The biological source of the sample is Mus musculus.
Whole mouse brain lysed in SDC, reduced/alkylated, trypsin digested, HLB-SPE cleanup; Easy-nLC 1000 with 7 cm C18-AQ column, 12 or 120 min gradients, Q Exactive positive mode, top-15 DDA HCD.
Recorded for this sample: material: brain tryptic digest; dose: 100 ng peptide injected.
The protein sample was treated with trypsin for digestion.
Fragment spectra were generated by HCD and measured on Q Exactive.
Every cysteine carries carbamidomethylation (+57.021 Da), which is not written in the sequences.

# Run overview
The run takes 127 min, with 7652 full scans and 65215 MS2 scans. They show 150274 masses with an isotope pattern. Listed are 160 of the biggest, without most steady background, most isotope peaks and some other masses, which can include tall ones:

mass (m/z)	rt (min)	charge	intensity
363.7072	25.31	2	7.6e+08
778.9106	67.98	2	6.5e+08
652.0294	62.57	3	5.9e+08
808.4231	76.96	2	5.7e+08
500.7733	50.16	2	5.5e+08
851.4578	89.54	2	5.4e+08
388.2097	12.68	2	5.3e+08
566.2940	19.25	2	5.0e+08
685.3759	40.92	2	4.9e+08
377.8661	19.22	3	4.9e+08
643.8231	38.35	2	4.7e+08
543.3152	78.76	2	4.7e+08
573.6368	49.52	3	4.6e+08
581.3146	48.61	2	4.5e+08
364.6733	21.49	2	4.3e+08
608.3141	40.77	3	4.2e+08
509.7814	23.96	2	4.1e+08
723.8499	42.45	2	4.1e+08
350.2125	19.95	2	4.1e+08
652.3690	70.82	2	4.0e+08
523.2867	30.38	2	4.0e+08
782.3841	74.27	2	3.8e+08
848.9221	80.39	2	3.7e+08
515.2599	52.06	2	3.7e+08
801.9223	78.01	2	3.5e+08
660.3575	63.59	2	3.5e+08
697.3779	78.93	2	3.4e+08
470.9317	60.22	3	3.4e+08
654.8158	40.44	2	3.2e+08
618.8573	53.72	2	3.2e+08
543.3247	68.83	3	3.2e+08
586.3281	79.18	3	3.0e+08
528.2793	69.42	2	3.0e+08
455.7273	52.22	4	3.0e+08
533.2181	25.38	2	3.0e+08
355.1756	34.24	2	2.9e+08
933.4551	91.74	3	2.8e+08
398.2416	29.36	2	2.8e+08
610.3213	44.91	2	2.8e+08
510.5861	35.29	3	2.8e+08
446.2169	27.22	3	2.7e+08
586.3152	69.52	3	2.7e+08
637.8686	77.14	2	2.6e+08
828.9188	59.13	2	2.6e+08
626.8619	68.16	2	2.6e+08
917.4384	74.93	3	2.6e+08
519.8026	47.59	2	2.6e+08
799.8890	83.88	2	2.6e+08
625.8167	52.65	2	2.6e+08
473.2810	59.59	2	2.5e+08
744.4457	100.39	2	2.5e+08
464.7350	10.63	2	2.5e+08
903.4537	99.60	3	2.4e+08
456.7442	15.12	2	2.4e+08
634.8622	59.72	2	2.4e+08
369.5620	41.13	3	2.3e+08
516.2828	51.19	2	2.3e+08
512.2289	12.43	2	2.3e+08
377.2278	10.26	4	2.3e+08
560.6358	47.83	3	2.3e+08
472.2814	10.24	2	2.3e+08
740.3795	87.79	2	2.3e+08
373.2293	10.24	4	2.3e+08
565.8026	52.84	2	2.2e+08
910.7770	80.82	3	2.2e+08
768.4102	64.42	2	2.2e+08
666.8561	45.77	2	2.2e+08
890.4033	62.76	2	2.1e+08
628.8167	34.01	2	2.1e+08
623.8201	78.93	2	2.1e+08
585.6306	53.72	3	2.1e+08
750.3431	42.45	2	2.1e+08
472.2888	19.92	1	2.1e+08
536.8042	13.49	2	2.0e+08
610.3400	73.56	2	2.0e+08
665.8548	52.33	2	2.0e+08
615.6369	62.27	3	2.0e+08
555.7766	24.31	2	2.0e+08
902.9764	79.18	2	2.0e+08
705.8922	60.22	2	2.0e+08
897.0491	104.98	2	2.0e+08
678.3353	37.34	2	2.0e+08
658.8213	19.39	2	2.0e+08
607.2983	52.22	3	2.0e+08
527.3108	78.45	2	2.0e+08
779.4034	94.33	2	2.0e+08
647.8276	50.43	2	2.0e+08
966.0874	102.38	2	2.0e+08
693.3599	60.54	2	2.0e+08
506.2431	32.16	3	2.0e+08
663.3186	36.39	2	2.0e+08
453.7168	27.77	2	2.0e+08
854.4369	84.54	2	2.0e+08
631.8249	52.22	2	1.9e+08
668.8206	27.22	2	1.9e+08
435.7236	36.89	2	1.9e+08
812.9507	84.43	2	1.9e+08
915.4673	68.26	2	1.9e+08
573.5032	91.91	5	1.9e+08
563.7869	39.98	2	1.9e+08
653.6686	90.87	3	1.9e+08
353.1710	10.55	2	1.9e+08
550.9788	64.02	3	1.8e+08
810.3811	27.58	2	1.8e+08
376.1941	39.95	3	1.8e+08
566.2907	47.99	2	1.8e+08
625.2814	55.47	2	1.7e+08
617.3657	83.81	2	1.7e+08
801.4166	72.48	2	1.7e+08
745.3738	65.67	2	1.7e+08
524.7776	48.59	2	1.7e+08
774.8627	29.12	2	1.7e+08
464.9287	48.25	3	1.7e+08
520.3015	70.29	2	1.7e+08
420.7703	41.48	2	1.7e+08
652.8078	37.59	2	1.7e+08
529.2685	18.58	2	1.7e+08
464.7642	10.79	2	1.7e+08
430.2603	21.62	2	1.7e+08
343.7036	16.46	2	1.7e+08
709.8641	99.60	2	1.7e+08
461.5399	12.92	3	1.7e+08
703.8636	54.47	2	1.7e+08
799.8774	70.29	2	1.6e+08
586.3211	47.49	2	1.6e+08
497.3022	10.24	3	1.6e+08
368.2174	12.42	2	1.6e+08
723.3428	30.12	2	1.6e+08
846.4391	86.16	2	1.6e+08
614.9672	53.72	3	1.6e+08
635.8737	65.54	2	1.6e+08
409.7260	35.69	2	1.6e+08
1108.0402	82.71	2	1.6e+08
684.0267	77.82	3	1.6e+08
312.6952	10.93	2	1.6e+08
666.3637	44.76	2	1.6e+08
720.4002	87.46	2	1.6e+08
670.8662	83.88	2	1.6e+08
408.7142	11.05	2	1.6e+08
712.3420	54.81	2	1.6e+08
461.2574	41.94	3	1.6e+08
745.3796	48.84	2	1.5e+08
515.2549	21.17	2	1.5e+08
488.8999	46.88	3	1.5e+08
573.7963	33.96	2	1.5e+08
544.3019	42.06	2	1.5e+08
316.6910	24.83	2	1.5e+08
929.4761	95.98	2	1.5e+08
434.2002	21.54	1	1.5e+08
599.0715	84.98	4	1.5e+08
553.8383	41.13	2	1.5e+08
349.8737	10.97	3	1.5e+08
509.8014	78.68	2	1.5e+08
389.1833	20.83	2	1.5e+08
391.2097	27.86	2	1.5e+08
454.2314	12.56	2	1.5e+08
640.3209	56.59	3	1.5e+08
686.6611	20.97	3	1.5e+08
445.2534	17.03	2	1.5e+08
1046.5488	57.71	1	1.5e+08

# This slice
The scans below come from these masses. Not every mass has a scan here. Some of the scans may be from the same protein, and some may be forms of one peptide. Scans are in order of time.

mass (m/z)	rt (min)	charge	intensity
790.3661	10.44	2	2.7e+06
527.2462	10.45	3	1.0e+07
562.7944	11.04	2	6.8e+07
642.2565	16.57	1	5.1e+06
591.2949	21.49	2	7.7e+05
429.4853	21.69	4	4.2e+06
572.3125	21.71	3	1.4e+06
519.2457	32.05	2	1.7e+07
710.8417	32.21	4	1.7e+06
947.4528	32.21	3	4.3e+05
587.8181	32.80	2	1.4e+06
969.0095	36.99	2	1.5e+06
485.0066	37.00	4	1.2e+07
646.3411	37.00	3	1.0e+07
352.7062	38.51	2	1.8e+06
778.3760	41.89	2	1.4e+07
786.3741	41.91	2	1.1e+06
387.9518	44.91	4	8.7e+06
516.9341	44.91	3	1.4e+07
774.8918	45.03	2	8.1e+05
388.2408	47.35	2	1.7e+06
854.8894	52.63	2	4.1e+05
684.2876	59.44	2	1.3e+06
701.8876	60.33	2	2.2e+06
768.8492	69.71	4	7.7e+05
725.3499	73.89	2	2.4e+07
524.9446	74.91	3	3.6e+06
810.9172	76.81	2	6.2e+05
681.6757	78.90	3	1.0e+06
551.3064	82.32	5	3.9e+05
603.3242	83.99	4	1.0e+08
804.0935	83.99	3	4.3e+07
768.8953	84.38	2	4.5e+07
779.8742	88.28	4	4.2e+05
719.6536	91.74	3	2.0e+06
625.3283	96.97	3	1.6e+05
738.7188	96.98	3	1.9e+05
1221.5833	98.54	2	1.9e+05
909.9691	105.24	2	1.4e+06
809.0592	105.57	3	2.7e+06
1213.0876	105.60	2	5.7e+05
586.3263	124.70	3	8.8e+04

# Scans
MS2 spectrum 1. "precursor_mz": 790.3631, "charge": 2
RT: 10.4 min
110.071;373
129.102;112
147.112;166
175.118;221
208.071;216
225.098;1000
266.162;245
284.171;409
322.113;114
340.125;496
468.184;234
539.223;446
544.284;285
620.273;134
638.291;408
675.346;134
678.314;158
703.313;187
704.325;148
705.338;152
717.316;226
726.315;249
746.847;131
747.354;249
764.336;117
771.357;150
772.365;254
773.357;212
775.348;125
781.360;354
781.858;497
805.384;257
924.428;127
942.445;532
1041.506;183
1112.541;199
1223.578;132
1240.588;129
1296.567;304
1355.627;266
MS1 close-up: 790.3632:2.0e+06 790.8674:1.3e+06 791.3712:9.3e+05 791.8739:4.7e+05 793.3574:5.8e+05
Assignment: SHDQAVHTYQEHK (confidence 0.99)
Identified fragments:
225.098	b2
942.445	y7
781.858	parent-NH3++
340.125	b3
539.223	b5
284.171	y2
638.291	b6
110.071	imm H
781.360	parent-H2O++
1296.567	b11
1355.627	y11
805.384	y6
747.354	a7
266.162	y2-H2O
468.184	b4
717.316	b12++
1112.541	y9
1041.506	y8
147.112	y1
678.314	y11++
704.325	y5
620.273	b6-H2O
1223.578	y10-NH3
746.847	y12++
1240.588	y10
924.428	y7-H2O
775.348	b7
322.113	b3-H2O
129.102	y1-H2O

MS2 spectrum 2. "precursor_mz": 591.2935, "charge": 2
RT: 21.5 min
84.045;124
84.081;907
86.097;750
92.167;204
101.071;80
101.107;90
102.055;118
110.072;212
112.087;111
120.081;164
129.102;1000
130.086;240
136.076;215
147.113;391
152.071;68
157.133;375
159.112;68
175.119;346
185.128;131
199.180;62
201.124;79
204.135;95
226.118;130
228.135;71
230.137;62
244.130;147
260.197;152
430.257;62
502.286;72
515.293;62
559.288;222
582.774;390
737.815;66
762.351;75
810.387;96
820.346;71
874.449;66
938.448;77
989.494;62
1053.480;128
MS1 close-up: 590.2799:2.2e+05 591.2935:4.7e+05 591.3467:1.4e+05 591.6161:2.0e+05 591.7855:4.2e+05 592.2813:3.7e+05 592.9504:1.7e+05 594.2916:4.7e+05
Assignment: KDIEESSM[+15.9949]VK (confidence 0.90)
Identified fragments:
129.102	y1-H2O
84.081	imm K-NH3
86.097	imm L/I
147.113	y1
582.774	parent-NH3++
130.086	y1-NH3
559.288	parent-CH4SO++
244.130	b2
226.118	b2-H2O
1053.480	y9
84.045	imm E-H2O
102.055	imm E
101.107	a1
938.448	y8
874.449	y8-CH4SO

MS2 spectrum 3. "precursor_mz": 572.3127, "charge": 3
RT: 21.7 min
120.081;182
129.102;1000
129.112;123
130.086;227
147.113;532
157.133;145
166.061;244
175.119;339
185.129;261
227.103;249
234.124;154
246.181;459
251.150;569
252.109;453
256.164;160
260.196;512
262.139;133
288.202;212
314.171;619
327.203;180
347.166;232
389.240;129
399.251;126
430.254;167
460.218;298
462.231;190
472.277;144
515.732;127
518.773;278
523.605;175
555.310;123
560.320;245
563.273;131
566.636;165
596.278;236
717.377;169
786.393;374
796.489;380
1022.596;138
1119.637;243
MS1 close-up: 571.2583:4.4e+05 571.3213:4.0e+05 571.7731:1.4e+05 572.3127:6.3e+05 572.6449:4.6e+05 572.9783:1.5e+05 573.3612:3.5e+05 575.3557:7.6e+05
Assignment: HNSEKPPEPVKPEVK (confidence 0.99)
Identified fragments:
129.102	y1-H2O
147.113	y1
246.181	y2
252.109	b2
796.489	y7
460.218	b8++
560.320	y10++
1119.637	y10
596.278	b5
347.166	b6++
130.086	y1-NH3
566.636	parent-NH3+++
472.277	y4
1022.596	y9

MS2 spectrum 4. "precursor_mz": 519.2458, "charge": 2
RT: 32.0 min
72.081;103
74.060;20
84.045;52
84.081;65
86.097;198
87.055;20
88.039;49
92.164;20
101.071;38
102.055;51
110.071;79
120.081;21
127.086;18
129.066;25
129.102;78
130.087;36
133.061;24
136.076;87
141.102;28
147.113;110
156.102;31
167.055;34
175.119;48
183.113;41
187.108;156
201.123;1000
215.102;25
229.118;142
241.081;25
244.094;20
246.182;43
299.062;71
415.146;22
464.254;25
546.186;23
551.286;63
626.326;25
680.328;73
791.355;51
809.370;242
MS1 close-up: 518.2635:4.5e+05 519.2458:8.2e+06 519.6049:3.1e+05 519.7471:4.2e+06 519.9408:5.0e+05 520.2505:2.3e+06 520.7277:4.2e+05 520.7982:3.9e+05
Assignment: DIEESSMVK (confidence 0.99)
Identified fragments:
201.123	a2
809.370	y7
86.097	imm L/I
229.118	b2
147.113	y1
72.081	imm V
129.102	y1-H2O
680.328	y6
84.081	imm K-NH3
551.286	y5
84.045	imm E-H2O
102.055	imm E
791.355	y7-H2O
88.039	a1
246.182	y2
130.087	y1-NH3
464.254	y4

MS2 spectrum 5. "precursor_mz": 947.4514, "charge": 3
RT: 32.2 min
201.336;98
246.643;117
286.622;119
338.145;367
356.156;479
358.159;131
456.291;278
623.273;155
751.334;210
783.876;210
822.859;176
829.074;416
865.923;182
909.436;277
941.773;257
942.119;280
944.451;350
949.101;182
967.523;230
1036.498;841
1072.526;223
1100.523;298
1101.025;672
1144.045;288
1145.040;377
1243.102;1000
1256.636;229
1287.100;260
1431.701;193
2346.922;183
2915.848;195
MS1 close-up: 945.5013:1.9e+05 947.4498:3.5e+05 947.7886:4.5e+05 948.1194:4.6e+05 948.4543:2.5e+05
Assignment: GGGPSPTSGAPSPSHHSSSGGSSGPAQAPALR (confidence 0.90)
Identified fragments:
1243.102	y27++
1036.498	y22++
1101.025	y24++ M+1
356.156	b5
338.145	b5-H2O
944.451	y20++
1100.523	y24++
1144.045	y25++
456.291	y4
909.436	y30+++
941.773	parent-NH3+++
967.523	y10
783.876	y17++
751.334	b10-H2O
623.273	b8-H2O

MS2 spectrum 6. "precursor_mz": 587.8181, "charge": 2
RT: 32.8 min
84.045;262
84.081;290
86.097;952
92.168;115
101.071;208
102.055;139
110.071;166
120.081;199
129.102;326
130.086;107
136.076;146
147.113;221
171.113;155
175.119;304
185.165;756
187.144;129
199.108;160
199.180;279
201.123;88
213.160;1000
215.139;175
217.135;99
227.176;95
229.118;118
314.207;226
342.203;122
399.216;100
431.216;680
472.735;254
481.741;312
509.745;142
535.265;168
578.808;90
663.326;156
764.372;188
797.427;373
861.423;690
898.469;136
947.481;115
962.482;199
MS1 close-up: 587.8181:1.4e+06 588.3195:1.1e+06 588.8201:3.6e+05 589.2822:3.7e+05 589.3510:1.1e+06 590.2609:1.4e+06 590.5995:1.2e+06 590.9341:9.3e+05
Assignment: VLTPTQVM[+15.9949]NR (confidence 0.99)
Identified fragments:
213.160	b2
86.097	imm L/I
185.165	a2
861.423	y7
431.216	y7++
797.427	y7-CH4SO
481.741	y8++
175.119	y1
84.045	imm Q-NH3
472.735	y8-H2O++
314.207	b3
101.071	imm Q
962.482	y8
764.372	y6
215.139	internal-LT
535.265	y4
199.108	internal-TP
663.326	y5
171.113	internal-TP-CO
898.469	y8-CH4SO
187.144	internal-LT-CO
399.216	y7-CH4SO++
578.808	parent-H2O++

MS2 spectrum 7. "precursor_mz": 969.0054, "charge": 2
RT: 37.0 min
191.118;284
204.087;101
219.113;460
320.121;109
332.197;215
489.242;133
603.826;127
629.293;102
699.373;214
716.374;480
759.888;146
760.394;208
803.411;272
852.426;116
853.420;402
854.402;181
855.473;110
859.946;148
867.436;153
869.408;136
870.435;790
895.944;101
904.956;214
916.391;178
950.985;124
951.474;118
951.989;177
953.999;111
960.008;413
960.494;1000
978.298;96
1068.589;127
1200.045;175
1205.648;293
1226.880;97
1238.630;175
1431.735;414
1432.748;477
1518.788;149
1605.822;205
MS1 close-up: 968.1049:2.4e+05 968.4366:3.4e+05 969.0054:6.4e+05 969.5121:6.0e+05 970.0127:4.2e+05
Assignment: AFLSSPEHVNRPINGNGK (confidence 0.99)
Identified fragments:
960.494	parent-NH3++
716.374	y13++
1432.748	y13 M+1
219.113	b2
1431.735	y13
960.008	parent-H2O++
1205.648	y11
191.118	a2
803.411	y15++
332.197	b3
699.373	y7
760.394	y14++ M+1
1605.822	y15
1238.630	b11
867.436	b16++
1518.788	y14
859.946	y16++
759.888	y14++
869.408	b8
489.242	y5
1068.589	y10
855.473	y8
895.944	b17++

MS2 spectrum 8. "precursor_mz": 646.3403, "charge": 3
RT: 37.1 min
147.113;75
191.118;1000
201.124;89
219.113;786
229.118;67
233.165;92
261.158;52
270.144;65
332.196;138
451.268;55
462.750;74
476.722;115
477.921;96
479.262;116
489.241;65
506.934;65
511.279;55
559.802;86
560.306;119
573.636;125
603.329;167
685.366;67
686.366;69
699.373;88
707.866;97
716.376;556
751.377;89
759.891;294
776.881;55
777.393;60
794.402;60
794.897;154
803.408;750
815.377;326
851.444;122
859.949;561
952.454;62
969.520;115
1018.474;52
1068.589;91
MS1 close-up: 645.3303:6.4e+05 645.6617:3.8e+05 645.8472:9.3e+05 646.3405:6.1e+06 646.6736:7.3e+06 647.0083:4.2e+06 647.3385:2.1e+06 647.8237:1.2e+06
Same neutral mass as scan 7, at another charge and at about the same time. Recurring here: scan 7's b3, y5, y7, y10, y13++, y14++, y15++ and y16++.
Assignment: AFLSSPEHVNRPINGNGK (confidence 0.99)
Identified fragments:
191.118	a2
219.113	b2
803.408	y15++
859.949	y16++
716.376	y13++
759.891	y14++
603.329	y11++
794.897	y15-NH3++
332.196	b3
573.636	y16+++
851.444	y16-NH3++
969.520	y9
707.866	y13-NH3++
233.165	internal-FL-CO
1068.589	y10
751.377	y14-NH3++
201.124	internal-LS
699.373	y7
147.113	y1
489.241	y5
794.402	y15-H2O++
261.158	internal-FL

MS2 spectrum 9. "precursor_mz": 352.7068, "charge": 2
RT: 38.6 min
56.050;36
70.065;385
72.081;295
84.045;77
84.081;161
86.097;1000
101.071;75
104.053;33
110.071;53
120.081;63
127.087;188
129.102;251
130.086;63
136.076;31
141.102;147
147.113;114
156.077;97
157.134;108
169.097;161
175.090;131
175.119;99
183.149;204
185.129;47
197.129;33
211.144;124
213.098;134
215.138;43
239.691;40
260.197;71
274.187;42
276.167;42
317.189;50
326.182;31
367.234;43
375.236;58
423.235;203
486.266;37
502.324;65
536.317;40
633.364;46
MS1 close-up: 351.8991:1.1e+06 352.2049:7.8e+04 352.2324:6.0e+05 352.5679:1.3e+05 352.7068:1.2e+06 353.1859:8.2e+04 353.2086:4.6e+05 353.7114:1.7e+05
Assignment: APLPLGH (confidence 0.99)
Identified fragments:
86.097	imm L/I
70.065	imm P
183.149	internal-PL-CO
423.235	y4
169.097	b2
141.102	a2
213.098	y2
211.144	internal-PL
156.077	y1
110.071	imm H
317.189	y6++
536.317	y5
326.182	y3

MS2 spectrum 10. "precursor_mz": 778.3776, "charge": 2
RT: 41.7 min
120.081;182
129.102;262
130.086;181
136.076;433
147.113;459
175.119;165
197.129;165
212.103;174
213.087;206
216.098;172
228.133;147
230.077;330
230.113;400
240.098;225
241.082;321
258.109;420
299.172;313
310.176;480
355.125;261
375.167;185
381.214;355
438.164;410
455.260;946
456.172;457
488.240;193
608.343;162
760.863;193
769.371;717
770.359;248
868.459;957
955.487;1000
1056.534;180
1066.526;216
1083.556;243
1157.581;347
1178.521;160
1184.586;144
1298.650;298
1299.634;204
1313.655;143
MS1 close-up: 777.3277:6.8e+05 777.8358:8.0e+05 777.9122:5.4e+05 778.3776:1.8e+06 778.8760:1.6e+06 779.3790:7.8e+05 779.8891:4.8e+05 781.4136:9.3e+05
Assignment: QENTQSPYNLAYK (confidence 0.99)
Identified fragments:
955.487	y8
868.459	y7
769.371	parent-H2O++
310.176	y2
147.113	y1
456.172	b4-NH3
136.076	imm Y
258.109	b2
230.113	a2
381.214	y3
241.082	b2-NH3
299.172	internal-NLA
1298.650	y11
129.102	y1-H2O
355.125	b3-NH3
1083.556	y9
240.098	b2-H2O
1066.526	y9-NH3
375.167	internal-PYN
130.086	y1-NH3
216.098	internal-NT
608.343	y5
228.133	internal-NL
1184.586	y10

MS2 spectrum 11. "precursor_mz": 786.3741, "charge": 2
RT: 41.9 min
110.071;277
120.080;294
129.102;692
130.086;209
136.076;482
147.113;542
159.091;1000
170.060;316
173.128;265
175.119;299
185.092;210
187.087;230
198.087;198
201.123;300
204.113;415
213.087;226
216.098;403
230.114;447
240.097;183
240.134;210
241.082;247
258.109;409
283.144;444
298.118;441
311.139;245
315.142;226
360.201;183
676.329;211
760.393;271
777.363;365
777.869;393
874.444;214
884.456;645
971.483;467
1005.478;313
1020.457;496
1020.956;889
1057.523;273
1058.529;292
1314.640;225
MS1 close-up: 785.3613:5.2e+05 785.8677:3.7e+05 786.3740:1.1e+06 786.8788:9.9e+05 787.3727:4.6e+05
Assignment: QENTQSP[+15.9949]YNLAYK (confidence 0.35) / something unlisted (confidence 0.65)
Identified fragments:
129.102	y1-H2O
884.456	y7
147.113	y1
136.076	imm Y
971.483	y8
230.114	a2
258.109	b2
777.869	parent-H2O++ M+1
777.363	parent-H2O++
241.082	b2-NH3
1314.640	y11
130.086	y1-NH3
240.097	b2-H2O

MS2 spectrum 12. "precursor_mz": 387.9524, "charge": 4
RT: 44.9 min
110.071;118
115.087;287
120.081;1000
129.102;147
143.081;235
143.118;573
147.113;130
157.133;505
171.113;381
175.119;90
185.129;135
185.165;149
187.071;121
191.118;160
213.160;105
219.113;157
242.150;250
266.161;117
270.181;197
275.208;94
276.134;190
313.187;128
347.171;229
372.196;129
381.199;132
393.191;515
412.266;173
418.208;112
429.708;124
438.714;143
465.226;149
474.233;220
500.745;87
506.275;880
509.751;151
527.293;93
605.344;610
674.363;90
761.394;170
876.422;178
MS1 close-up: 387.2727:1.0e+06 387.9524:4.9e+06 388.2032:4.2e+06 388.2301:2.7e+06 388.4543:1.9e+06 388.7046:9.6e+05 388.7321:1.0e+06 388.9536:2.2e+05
Assignment: AIGAFAAADSFDHKK (confidence 0.99)
Identified fragments:
120.081	imm F
143.118	internal-IG-CO
157.133	a2
171.113	internal-IG
115.087	internal-AA-CO
242.150	b3
143.081	internal-AA
347.171	internal-GAFA
474.233	y8++
276.134	internal-GAF
876.422	y7
412.266	y3
761.394	y6
191.118	internal-AF-CO
219.113	internal-AF
509.751	y9++
465.226	y8-H2O++
129.102	y1-H2O
438.714	y7++
185.129	b2
381.199	y6++
147.113	y1
372.196	y6-H2O++
313.187	b4
429.708	y7-H2O++
187.071	internal-AD
110.071	imm H
266.161	internal-HK
275.208	y2
527.293	y4
674.363	y5
500.745	y9-H2O++

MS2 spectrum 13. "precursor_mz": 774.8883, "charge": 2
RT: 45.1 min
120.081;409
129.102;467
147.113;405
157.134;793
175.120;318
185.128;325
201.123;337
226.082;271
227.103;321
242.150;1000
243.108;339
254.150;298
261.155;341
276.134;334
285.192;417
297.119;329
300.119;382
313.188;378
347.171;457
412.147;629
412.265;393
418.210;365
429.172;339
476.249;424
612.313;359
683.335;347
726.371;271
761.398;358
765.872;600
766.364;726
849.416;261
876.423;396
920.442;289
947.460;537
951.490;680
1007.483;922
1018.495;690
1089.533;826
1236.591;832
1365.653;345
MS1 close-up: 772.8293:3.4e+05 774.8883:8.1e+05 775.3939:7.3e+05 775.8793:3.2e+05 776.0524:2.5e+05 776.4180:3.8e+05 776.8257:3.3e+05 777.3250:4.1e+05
Same neutral mass as scan 12, in a different charge state and at about the same time. Shared peaks include that scan's b2, b3, b4, y1, y3, y6 and y7.
Assignment: AIGAFAAADSFDHKK (confidence 0.90)
Identified fragments:
242.150	b3
1236.591	y11
1089.533	y10
157.134	a2
1018.495	y9
947.460	y8
129.102	y1-H2O
347.171	internal-GAFA
285.192	a4
120.081	imm F
147.113	y1
876.423	y7
412.265	y3
313.188	b4
761.398	y6
276.134	internal-GAF
185.128	b2

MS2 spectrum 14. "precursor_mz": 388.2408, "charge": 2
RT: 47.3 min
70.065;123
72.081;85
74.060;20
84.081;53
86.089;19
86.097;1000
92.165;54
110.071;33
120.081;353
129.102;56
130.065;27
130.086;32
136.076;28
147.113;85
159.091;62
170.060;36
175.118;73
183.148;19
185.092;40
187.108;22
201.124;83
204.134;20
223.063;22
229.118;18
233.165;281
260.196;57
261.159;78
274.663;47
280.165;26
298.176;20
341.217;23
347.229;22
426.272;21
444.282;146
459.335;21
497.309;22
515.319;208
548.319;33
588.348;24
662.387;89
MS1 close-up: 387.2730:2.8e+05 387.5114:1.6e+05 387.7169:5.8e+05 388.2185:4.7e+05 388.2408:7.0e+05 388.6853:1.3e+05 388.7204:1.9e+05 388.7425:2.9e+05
Assignment: LFAPSIK (confidence 0.99)
Identified fragments:
86.097	imm L/I
120.081	imm F
233.165	a2
515.319	y5
444.282	y4
70.065	imm P
662.387	y6
147.113	y1
201.124	internal-SI
261.159	b2
260.196	y2
129.102	y1-H2O
84.081	imm K-NH3
185.092	internal-PS
130.086	y1-NH3
280.165	internal-PSI-H2O
497.309	y5-H2O
347.229	y3
426.272	y4-H2O
298.176	internal-PSI

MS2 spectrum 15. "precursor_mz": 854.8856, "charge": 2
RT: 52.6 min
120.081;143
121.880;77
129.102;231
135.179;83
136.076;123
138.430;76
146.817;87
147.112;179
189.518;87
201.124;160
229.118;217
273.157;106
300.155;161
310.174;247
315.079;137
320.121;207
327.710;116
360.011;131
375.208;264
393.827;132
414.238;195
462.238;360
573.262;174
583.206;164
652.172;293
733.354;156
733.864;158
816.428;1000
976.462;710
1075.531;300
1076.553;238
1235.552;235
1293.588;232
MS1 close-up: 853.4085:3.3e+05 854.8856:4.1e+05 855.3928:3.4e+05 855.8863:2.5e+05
Assignment: LDSTGCVCPSGLSPMK (confidence 0.99)
Identified fragments:
816.428	y8
976.462	y9
462.238	y4
1075.531	y10
375.208	y3
1235.552	y11
129.102	y1-H2O
229.118	b2
147.112	y1
201.124	a2

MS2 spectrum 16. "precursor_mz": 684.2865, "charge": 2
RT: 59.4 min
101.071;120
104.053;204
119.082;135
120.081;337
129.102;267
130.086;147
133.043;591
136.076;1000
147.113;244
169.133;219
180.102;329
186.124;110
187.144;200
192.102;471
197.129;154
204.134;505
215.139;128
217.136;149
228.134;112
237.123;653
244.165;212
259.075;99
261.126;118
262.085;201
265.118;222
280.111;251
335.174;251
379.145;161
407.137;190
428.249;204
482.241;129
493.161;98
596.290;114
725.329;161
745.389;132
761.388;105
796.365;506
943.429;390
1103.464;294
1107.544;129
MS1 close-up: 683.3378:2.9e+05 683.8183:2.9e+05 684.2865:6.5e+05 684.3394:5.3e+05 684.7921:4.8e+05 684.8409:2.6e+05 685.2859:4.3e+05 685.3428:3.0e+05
Assignment: YTCFAENFMGK (confidence 0.90)
Identified fragments:
136.076	imm Y
237.123	a2
133.043	imm C(cam)
796.365	y7
204.134	y2
943.429	y8
120.081	imm F
1103.464	y9
129.102	y1-H2O
335.174	y3
147.113	y1
265.118	b2
104.053	imm M
262.085	internal-TC
407.137	b3-H2O
379.145	internal-CFA
725.329	y6
130.086	y1-NH3
482.241	y4
596.290	y5
186.124	y2-H2O

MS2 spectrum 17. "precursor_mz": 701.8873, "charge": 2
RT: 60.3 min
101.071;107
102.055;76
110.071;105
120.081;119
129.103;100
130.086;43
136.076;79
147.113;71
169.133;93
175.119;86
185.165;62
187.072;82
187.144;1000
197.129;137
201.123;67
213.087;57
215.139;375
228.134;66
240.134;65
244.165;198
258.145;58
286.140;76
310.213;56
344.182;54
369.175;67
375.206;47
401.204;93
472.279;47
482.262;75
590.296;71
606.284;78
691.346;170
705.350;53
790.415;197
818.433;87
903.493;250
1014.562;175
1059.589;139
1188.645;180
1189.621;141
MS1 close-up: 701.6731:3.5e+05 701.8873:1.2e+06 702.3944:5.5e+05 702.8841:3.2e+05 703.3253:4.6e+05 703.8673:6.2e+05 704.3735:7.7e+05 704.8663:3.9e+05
Assignment: TIEGVIVTSQMPK (confidence 0.99)
Identified fragments:
187.144	a2
215.139	b2
903.493	y8
244.165	y2
790.415	y7
691.346	y6
1059.589	y10
197.129	b2-H2O
101.071	imm Q
129.103	y1-H2O
401.204	b4
187.072	internal-EG
102.055	imm E
286.140	internal-EGV
482.262	b5-H2O
147.113	y1
590.296	y5
201.123	internal-VT
344.182	b3
375.206	y3
130.086	y1-NH3

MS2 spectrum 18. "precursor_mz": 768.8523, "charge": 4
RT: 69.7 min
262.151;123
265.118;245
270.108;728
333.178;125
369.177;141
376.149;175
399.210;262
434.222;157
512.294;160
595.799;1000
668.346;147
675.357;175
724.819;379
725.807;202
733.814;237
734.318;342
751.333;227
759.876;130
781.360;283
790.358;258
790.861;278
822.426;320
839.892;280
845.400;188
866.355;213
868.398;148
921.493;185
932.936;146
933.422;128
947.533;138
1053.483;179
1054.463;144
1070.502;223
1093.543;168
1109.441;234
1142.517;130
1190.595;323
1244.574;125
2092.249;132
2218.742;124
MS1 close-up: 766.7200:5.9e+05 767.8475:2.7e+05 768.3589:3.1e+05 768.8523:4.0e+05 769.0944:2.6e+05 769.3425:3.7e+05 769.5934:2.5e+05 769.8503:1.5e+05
Assignment: HGVCWIHYPDGGSLVGEVNEDGEMTGEK (confidence 0.90)
Identified fragments:
270.108	internal-PDG
724.819	b13-H2O++
734.318	b13++ M+1
781.360	b14-H2O++
839.892	b15++
790.861	b14++ M+1
790.358	b14++
733.814	b13++
1109.441	y10
751.333	y7
866.355	y8
1053.483	b8
376.149	internal-YPD
434.222	y4
868.398	b16++
932.936	b17++
333.178	y3

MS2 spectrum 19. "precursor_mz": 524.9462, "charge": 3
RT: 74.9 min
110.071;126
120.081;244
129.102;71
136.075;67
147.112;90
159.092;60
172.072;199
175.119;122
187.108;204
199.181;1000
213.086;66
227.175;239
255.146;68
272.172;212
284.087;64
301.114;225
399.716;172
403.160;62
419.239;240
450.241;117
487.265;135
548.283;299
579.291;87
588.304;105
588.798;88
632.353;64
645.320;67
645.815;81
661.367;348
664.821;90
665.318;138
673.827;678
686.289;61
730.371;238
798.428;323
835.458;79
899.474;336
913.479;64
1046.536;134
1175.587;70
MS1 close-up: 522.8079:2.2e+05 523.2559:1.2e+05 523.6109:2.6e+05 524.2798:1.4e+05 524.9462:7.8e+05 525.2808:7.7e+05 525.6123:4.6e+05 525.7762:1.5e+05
Assignment: LLGNEFTHLEFPR (confidence 0.99)
Identified fragments:
199.181	a2
673.827	y11++
661.367	y5
899.474	y7
798.428	y6
548.283	y4
120.081	imm F
419.239	y3
227.175	b2
730.371	y12++
301.114	internal-GNE
272.172	y2
172.072	internal-GN
399.716	y6++
665.318	y11-NH3++
1046.536	y8
110.071	imm H
175.119	y1
450.241	y7++
664.821	y11-H2O++
579.291	y9-H2O++
1175.587	y9
255.146	y2-NH3
645.320	y10++

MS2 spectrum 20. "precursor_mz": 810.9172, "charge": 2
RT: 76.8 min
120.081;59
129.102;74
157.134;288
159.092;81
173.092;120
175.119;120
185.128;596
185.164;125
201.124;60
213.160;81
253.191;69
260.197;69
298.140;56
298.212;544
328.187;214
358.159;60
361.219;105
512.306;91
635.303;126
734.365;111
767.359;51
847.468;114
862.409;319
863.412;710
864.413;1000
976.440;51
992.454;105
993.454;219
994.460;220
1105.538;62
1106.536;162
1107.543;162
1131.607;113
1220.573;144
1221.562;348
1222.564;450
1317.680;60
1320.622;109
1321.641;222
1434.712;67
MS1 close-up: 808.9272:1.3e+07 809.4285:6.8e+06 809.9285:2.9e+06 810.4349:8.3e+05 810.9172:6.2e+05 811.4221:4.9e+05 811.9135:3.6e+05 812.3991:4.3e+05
Assignment: TAMWGNLLVTADNSK (confidence 0.90)
Identified fragments:
635.303	y6
173.092	b2
847.468	y8
1131.607	y11
734.365	y7
159.092	imm W
129.102	y1-H2O
1317.680	y12

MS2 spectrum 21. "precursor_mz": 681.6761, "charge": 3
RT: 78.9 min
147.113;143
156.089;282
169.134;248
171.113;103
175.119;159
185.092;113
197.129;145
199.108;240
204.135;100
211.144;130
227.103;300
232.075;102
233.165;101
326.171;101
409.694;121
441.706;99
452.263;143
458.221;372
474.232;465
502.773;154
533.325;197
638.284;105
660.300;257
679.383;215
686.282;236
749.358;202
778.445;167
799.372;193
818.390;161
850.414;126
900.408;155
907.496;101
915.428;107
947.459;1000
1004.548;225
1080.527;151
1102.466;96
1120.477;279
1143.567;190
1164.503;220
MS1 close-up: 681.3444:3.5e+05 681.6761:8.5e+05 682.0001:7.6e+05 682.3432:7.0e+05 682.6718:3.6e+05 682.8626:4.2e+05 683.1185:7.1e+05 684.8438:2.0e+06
Assignment: ACEDPLITPVPTSENPFR (confidence 0.90)
Identified fragments:
947.459	y8
474.232	y8++
686.282	b6
749.358	y6
799.372	b7
1143.567	y10
175.119	y1
900.408	b8
850.414	y7
232.075	b2
326.171	internal-DPL

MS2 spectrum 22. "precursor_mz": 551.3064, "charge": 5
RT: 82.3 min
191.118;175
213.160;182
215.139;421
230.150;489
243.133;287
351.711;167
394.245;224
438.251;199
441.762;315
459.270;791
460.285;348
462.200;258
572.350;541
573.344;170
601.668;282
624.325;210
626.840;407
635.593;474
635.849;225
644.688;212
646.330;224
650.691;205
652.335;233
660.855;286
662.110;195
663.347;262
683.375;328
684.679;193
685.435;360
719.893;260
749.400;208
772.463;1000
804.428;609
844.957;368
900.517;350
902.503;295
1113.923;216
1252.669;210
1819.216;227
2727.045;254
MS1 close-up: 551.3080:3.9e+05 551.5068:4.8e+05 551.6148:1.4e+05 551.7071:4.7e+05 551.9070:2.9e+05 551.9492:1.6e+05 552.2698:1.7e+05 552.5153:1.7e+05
Assignment: ITKFENAFLSHVISQHQSLLGNIR (confidence 0.90)
Identified fragments:
772.463	y7
459.270	y4
804.428	b7
572.350	y5
230.150	internal-TK
215.139	b2
626.840	y11++
844.957	y15++
685.435	y6
900.517	y8
683.375	y12++
441.762	y8-H2O++
462.200	internal-FENA
1252.669	y11
213.160	internal-VI

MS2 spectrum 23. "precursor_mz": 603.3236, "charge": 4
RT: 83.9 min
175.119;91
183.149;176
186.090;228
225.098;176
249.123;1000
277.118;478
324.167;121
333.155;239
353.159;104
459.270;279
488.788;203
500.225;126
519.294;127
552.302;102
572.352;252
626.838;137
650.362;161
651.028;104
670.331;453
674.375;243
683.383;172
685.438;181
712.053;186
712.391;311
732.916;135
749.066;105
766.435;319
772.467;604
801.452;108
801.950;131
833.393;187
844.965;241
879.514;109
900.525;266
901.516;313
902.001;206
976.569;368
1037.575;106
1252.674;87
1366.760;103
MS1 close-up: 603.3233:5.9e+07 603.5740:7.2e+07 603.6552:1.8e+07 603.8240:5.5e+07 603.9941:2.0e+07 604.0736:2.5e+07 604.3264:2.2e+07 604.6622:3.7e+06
Relative to scan 22, this peptide measures about 342.23 Da lighter. Recurring here: scan 22's y5, y6, y7, y8, y11, y11++, y12++ and y15++.
Assignment: FENAFLSHVISQHQSLLGNIR (confidence 0.99)
Identified fragments:
249.123	a2
772.467	y7
277.118	b2
901.516	y16++
712.391	y19+++ M+1
459.270	y4
900.525	y8
572.352	y5
674.375	y12-H2O++
844.965	y15++
333.155	internal-NAF
712.053	y19+++
685.438	y6
225.098	internal-SH
683.383	y12++
650.362	y17+++
626.838	y11++
732.916	y13++
801.950	y14++ M+1
519.294	y9++
324.167	internal-SHV
801.452	y14++
1037.575	y9
353.159	internal-SQH
175.119	y1
1252.674	y11

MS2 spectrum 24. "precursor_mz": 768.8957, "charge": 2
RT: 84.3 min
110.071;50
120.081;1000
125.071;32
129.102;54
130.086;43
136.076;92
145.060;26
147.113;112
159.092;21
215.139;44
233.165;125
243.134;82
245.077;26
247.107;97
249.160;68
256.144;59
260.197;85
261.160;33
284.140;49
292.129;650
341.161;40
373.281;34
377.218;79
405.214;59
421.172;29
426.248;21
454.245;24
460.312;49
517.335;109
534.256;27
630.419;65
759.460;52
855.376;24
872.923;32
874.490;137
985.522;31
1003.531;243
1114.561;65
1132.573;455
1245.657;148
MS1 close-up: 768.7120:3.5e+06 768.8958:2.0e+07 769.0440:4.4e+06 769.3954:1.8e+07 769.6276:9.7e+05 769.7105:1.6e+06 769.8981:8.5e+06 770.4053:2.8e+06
Assignment: SGFIEEDELGSILK (confidence 0.99)
Identified fragments:
120.081	imm F
292.129	b3
1132.573	y10
1003.531	y9
1245.657	y11
874.490	y8
233.165	internal-FI-CO
147.113	y1
517.335	y5
260.197	y2
243.134	internal-IE
377.218	a4
1114.561	y10-H2O
630.419	y6
405.214	b4
129.102	y1-H2O
759.460	y7
460.312	y4
215.139	internal-IE-CO
130.086	y1-NH3
373.281	y3
261.160	internal-FI
985.522	y9-H2O
534.256	b5
145.060	b2
245.077	internal-ED

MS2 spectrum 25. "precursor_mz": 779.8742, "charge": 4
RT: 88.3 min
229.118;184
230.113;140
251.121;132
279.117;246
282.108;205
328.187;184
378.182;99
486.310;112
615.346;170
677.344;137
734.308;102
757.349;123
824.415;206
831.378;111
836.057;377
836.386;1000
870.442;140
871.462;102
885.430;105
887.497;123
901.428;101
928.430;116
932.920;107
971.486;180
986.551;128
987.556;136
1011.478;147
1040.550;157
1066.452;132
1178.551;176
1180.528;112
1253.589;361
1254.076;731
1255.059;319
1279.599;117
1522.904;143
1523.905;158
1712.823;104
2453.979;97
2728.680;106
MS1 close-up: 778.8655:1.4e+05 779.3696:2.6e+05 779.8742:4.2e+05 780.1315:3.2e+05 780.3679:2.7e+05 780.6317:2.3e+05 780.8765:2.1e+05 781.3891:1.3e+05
Assignment: VLDSPVPDCLGVHCDFHQGLLSFYNAR (confidence 0.90)
Identified fragments:
836.386	y21+++ M+1
836.057	y21+++
1253.589	y21++
328.187	b3
1040.550	y9
870.442	y7
757.349	y6
932.920	y15++
901.428	y23+++

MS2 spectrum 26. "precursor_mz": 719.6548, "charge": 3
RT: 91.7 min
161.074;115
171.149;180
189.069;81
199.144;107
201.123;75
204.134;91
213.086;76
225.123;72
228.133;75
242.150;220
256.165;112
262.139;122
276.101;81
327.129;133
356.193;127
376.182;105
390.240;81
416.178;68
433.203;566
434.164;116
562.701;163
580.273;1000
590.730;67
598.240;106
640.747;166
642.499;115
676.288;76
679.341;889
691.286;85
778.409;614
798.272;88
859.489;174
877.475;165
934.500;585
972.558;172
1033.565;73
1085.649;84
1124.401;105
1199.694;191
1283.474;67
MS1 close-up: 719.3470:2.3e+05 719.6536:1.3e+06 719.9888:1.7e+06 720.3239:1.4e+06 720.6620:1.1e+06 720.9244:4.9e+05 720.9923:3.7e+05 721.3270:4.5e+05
Assignment: GMSLNLEPDNVGVVVFGNDK plus an iron(III) ion in place of three protons (+52.911 Da), site not determined (confidence 0.90)
Identified fragments:
580.273	y5
679.341	y6
778.409	y7
934.500	y9
433.203	y4
171.149	internal-VV-CO
877.475	y8
327.129	internal-PDN
262.139	y2
434.164	internal-FGND
161.074	a2
256.165	internal-VGV
199.144	internal-VV
1124.401	b10
376.182	y3
798.272	b7
276.101	b3
189.069	b2
213.086	internal-PD
228.133	internal-LN
201.123	internal-SL
1033.565	y10
416.178	y4-NH3

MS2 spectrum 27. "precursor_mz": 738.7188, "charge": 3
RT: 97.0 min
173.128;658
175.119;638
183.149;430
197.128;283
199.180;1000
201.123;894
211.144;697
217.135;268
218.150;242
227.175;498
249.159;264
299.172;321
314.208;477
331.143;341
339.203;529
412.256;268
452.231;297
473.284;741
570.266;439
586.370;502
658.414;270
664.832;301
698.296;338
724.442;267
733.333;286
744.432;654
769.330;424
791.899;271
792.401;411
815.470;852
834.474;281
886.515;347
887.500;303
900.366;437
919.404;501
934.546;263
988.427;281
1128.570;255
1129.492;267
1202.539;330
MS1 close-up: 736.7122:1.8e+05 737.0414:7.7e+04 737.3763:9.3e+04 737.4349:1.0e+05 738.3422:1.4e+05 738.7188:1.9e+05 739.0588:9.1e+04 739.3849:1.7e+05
Assignment: LGCPAAYGEPLQAAASALGAAVR (confidence 0.90)
Identified fragments:
815.470	y9
473.284	y5
744.432	y8
175.119	y1
339.203	internal-PLQ
586.370	y6
919.404	b9
570.266	b6
886.515	y10
331.143	b3
299.172	internal-GAAV
733.333	b7

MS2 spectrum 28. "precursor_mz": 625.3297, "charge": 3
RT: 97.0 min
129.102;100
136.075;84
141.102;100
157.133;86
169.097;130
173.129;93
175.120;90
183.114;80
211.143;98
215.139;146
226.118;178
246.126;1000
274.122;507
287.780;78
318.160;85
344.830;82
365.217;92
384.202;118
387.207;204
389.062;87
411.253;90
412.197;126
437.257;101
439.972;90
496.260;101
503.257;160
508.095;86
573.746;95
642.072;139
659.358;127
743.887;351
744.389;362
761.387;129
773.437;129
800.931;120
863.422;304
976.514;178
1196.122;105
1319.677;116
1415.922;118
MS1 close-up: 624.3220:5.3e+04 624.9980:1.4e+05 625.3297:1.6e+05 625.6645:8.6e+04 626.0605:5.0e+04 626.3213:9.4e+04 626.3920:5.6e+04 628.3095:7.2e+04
Assignment: unidentified

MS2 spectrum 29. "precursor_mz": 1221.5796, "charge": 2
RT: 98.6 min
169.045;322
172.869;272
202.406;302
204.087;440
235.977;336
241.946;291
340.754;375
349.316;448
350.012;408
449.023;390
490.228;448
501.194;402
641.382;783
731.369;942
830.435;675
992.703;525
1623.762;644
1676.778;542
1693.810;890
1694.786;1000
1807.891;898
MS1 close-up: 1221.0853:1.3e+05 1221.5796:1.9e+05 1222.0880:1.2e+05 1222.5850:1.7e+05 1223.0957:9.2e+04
Assignment: TASEM[+15.9949]VLADDN[+0.9840]FSTIVAAVEEGR (confidence 0.80) / something unlisted (confidence 0.20)
Identified fragments:
1694.786	y16
731.369	y7
1807.891	y17
830.435	y8
1623.762	y15
1676.778	y16-H2O
490.228	y4

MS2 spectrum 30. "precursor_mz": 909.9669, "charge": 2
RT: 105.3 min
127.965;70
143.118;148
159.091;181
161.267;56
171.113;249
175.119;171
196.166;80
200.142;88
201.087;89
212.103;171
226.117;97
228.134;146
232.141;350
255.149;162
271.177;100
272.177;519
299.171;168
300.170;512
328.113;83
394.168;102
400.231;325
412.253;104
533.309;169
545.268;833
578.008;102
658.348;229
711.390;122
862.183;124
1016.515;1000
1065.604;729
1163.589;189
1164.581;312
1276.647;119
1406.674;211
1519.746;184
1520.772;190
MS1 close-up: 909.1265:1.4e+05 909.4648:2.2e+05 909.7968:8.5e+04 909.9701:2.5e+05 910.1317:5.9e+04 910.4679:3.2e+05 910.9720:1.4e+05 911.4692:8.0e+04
Assignment: WLLNEFPNFIPTDGR (confidence 0.99)
Identified fragments:
1016.515	y9
545.268	y5
272.177	a2
300.170	b2
232.141	y2
658.348	y6
1406.674	y12
1163.589	y10
1519.746	y13
159.091	imm W
212.103	internal-PN
175.119	y1
228.134	internal-LN

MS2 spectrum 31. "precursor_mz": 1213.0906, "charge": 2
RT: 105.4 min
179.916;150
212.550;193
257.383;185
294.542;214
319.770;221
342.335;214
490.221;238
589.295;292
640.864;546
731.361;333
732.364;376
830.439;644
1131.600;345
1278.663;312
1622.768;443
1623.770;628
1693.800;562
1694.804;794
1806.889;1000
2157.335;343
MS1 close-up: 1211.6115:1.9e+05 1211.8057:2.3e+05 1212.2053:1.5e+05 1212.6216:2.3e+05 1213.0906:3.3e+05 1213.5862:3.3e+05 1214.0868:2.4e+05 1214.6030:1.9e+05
Assignment: TASEMVLADDNFSTIVAAVEEGR (confidence 0.90)
Identified fragments:
1806.889	y17
1694.804	b16
830.439	y8
1623.770	y15 M+1
1693.800	y16
1622.768	y15
732.364	b7
1131.600	y11
731.361	y7
1278.663	y12
589.295	y5
490.221	y4

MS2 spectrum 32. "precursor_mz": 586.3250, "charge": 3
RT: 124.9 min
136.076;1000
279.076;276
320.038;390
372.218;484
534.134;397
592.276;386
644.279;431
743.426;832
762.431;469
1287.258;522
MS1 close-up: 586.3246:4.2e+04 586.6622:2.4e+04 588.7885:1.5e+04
Assignment: unidentified

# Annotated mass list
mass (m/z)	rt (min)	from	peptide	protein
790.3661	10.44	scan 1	SHDQAVHTYQEHK	Lta4h
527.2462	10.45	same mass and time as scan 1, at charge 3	SHDQAVHTYQEHK	Lta4h
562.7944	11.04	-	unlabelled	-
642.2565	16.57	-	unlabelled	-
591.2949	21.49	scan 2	KDIEESSM[+15.9949]VK	Nefm
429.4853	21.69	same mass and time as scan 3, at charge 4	HNSEKPPEPVKPEVK	Chordc1
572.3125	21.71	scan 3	HNSEKPPEPVKPEVK	Chordc1
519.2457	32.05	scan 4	DIEESSMVK	Nefm
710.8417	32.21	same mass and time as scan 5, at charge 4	GGGPSPTSGAPSPSHHSSSGGSSGPAQAPALR	Shank1
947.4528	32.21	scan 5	GGGPSPTSGAPSPSHHSSSGGSSGPAQAPALR	Shank1
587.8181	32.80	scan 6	VLTPTQVM[+15.9949]NR	Pebp1
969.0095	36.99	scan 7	AFLSSPEHVNRPINGNGK	Gstp1 (or a close relative)
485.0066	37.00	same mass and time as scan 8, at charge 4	AFLSSPEHVNRPINGNGK	Gstp1 (or a close relative)
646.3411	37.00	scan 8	AFLSSPEHVNRPINGNGK	Gstp1 (or a close relative)
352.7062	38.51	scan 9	APLPLGH	Lta4h
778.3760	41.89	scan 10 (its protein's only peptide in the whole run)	QENTQSPYNLAYK	Atp6ap2 (rests on one peptide)
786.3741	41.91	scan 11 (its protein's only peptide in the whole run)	QENTQSP[+15.9949]YNLAYK (only a guess)	Atp6ap2, if the peptide is right (rests on one peptide)
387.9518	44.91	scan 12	AIGAFAAADSFDHKK	Pvalb
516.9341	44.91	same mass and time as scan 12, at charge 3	AIGAFAAADSFDHKK	Pvalb
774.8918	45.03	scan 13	AIGAFAAADSFDHKK	Pvalb
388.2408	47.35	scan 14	LFAPSIK	Cntn2
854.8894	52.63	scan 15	LDSTGCVCPSGLSPMK	Astn1
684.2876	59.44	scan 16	YTCFAENFMGK	Cntn2
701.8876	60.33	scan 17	TIEGVIVTSQMPK	Ap3m2
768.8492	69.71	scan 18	HGVCWIHYPDGGSLVGEVNEDGEMTGEK	Setd7
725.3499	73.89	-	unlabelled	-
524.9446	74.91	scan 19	LLGNEFTHLEFPR	Ppm1h
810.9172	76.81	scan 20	TAMWGNLLVTADNSK	Slc4a10
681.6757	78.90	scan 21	ACEDPLITPVPTSENPFR	Gng3
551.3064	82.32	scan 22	ITKFENAFLSHVISQHQSLLGNIR	Atp5f1a
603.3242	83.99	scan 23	FENAFLSHVISQHQSLLGNIR	Atp5f1a
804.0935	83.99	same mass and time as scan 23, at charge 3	FENAFLSHVISQHQSLLGNIR	Atp5f1a
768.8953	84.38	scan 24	SGFIEEDELGSILK	Pvalb
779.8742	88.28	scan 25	VLDSPVPDCLGVHCDFHQGLLSFYNAR	Fsd1
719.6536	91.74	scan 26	GMSLNLEPDNVGVVVFGNDK with an iron(III) ion in place of three protons (+52.911 Da) (unlocalised)	Atp5f1a
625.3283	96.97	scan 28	unlabelled	-
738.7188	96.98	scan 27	LGCPAAYGEPLQAAASALGAAVR	F8a1
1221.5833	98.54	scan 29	TASEM[+15.9949]VLADDN[+0.9840]FSTIVAAVEEGR (uncertain)	Atp2a2 (or a close relative), if the peptide is right
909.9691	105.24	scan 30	WLLNEFPNFIPTDGR	Cntn2
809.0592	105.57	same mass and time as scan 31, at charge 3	TASEMVLADDNFSTIVAAVEEGR	Atp2a2 (or a close relative)
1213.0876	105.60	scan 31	TASEMVLADDNFSTIVAAVEEGR	Atp2a2 (or a close relative)
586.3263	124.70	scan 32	unlabelled	-

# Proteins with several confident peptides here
- Scans 1 and 9: 2 peptides of Leukotriene A-4 hydrolase (Lta4h, P24527). These scans cover residues 511-517 and 581-593 of its 611 residues.
- Scans 2 and 4: 2 peptides of Neurofilament medium polypeptide (Nefm, P08553). These scans cover residues 206-215 of its 848 residues.
- Scans 12, 13 and 24: 2 peptides of Parvalbumin alpha (Pvalb, P32848). These scans cover residues 15-29 and 56-69 of its 110 residues.
- Scans 14, 16 and 30: 3 peptides of Contactin-2 (Cntn2, Q61330). These scans cover residues 170-184, 238-244 and 488-498 of its 1040 residues.
- Scans 22, 23 and 26: 3 peptides of ATP synthase F(1) complex subunit alpha, mitochondrial (Atp5f1a, Q03265). These scans cover residues 104-123 and 504-527 of its 553 residues.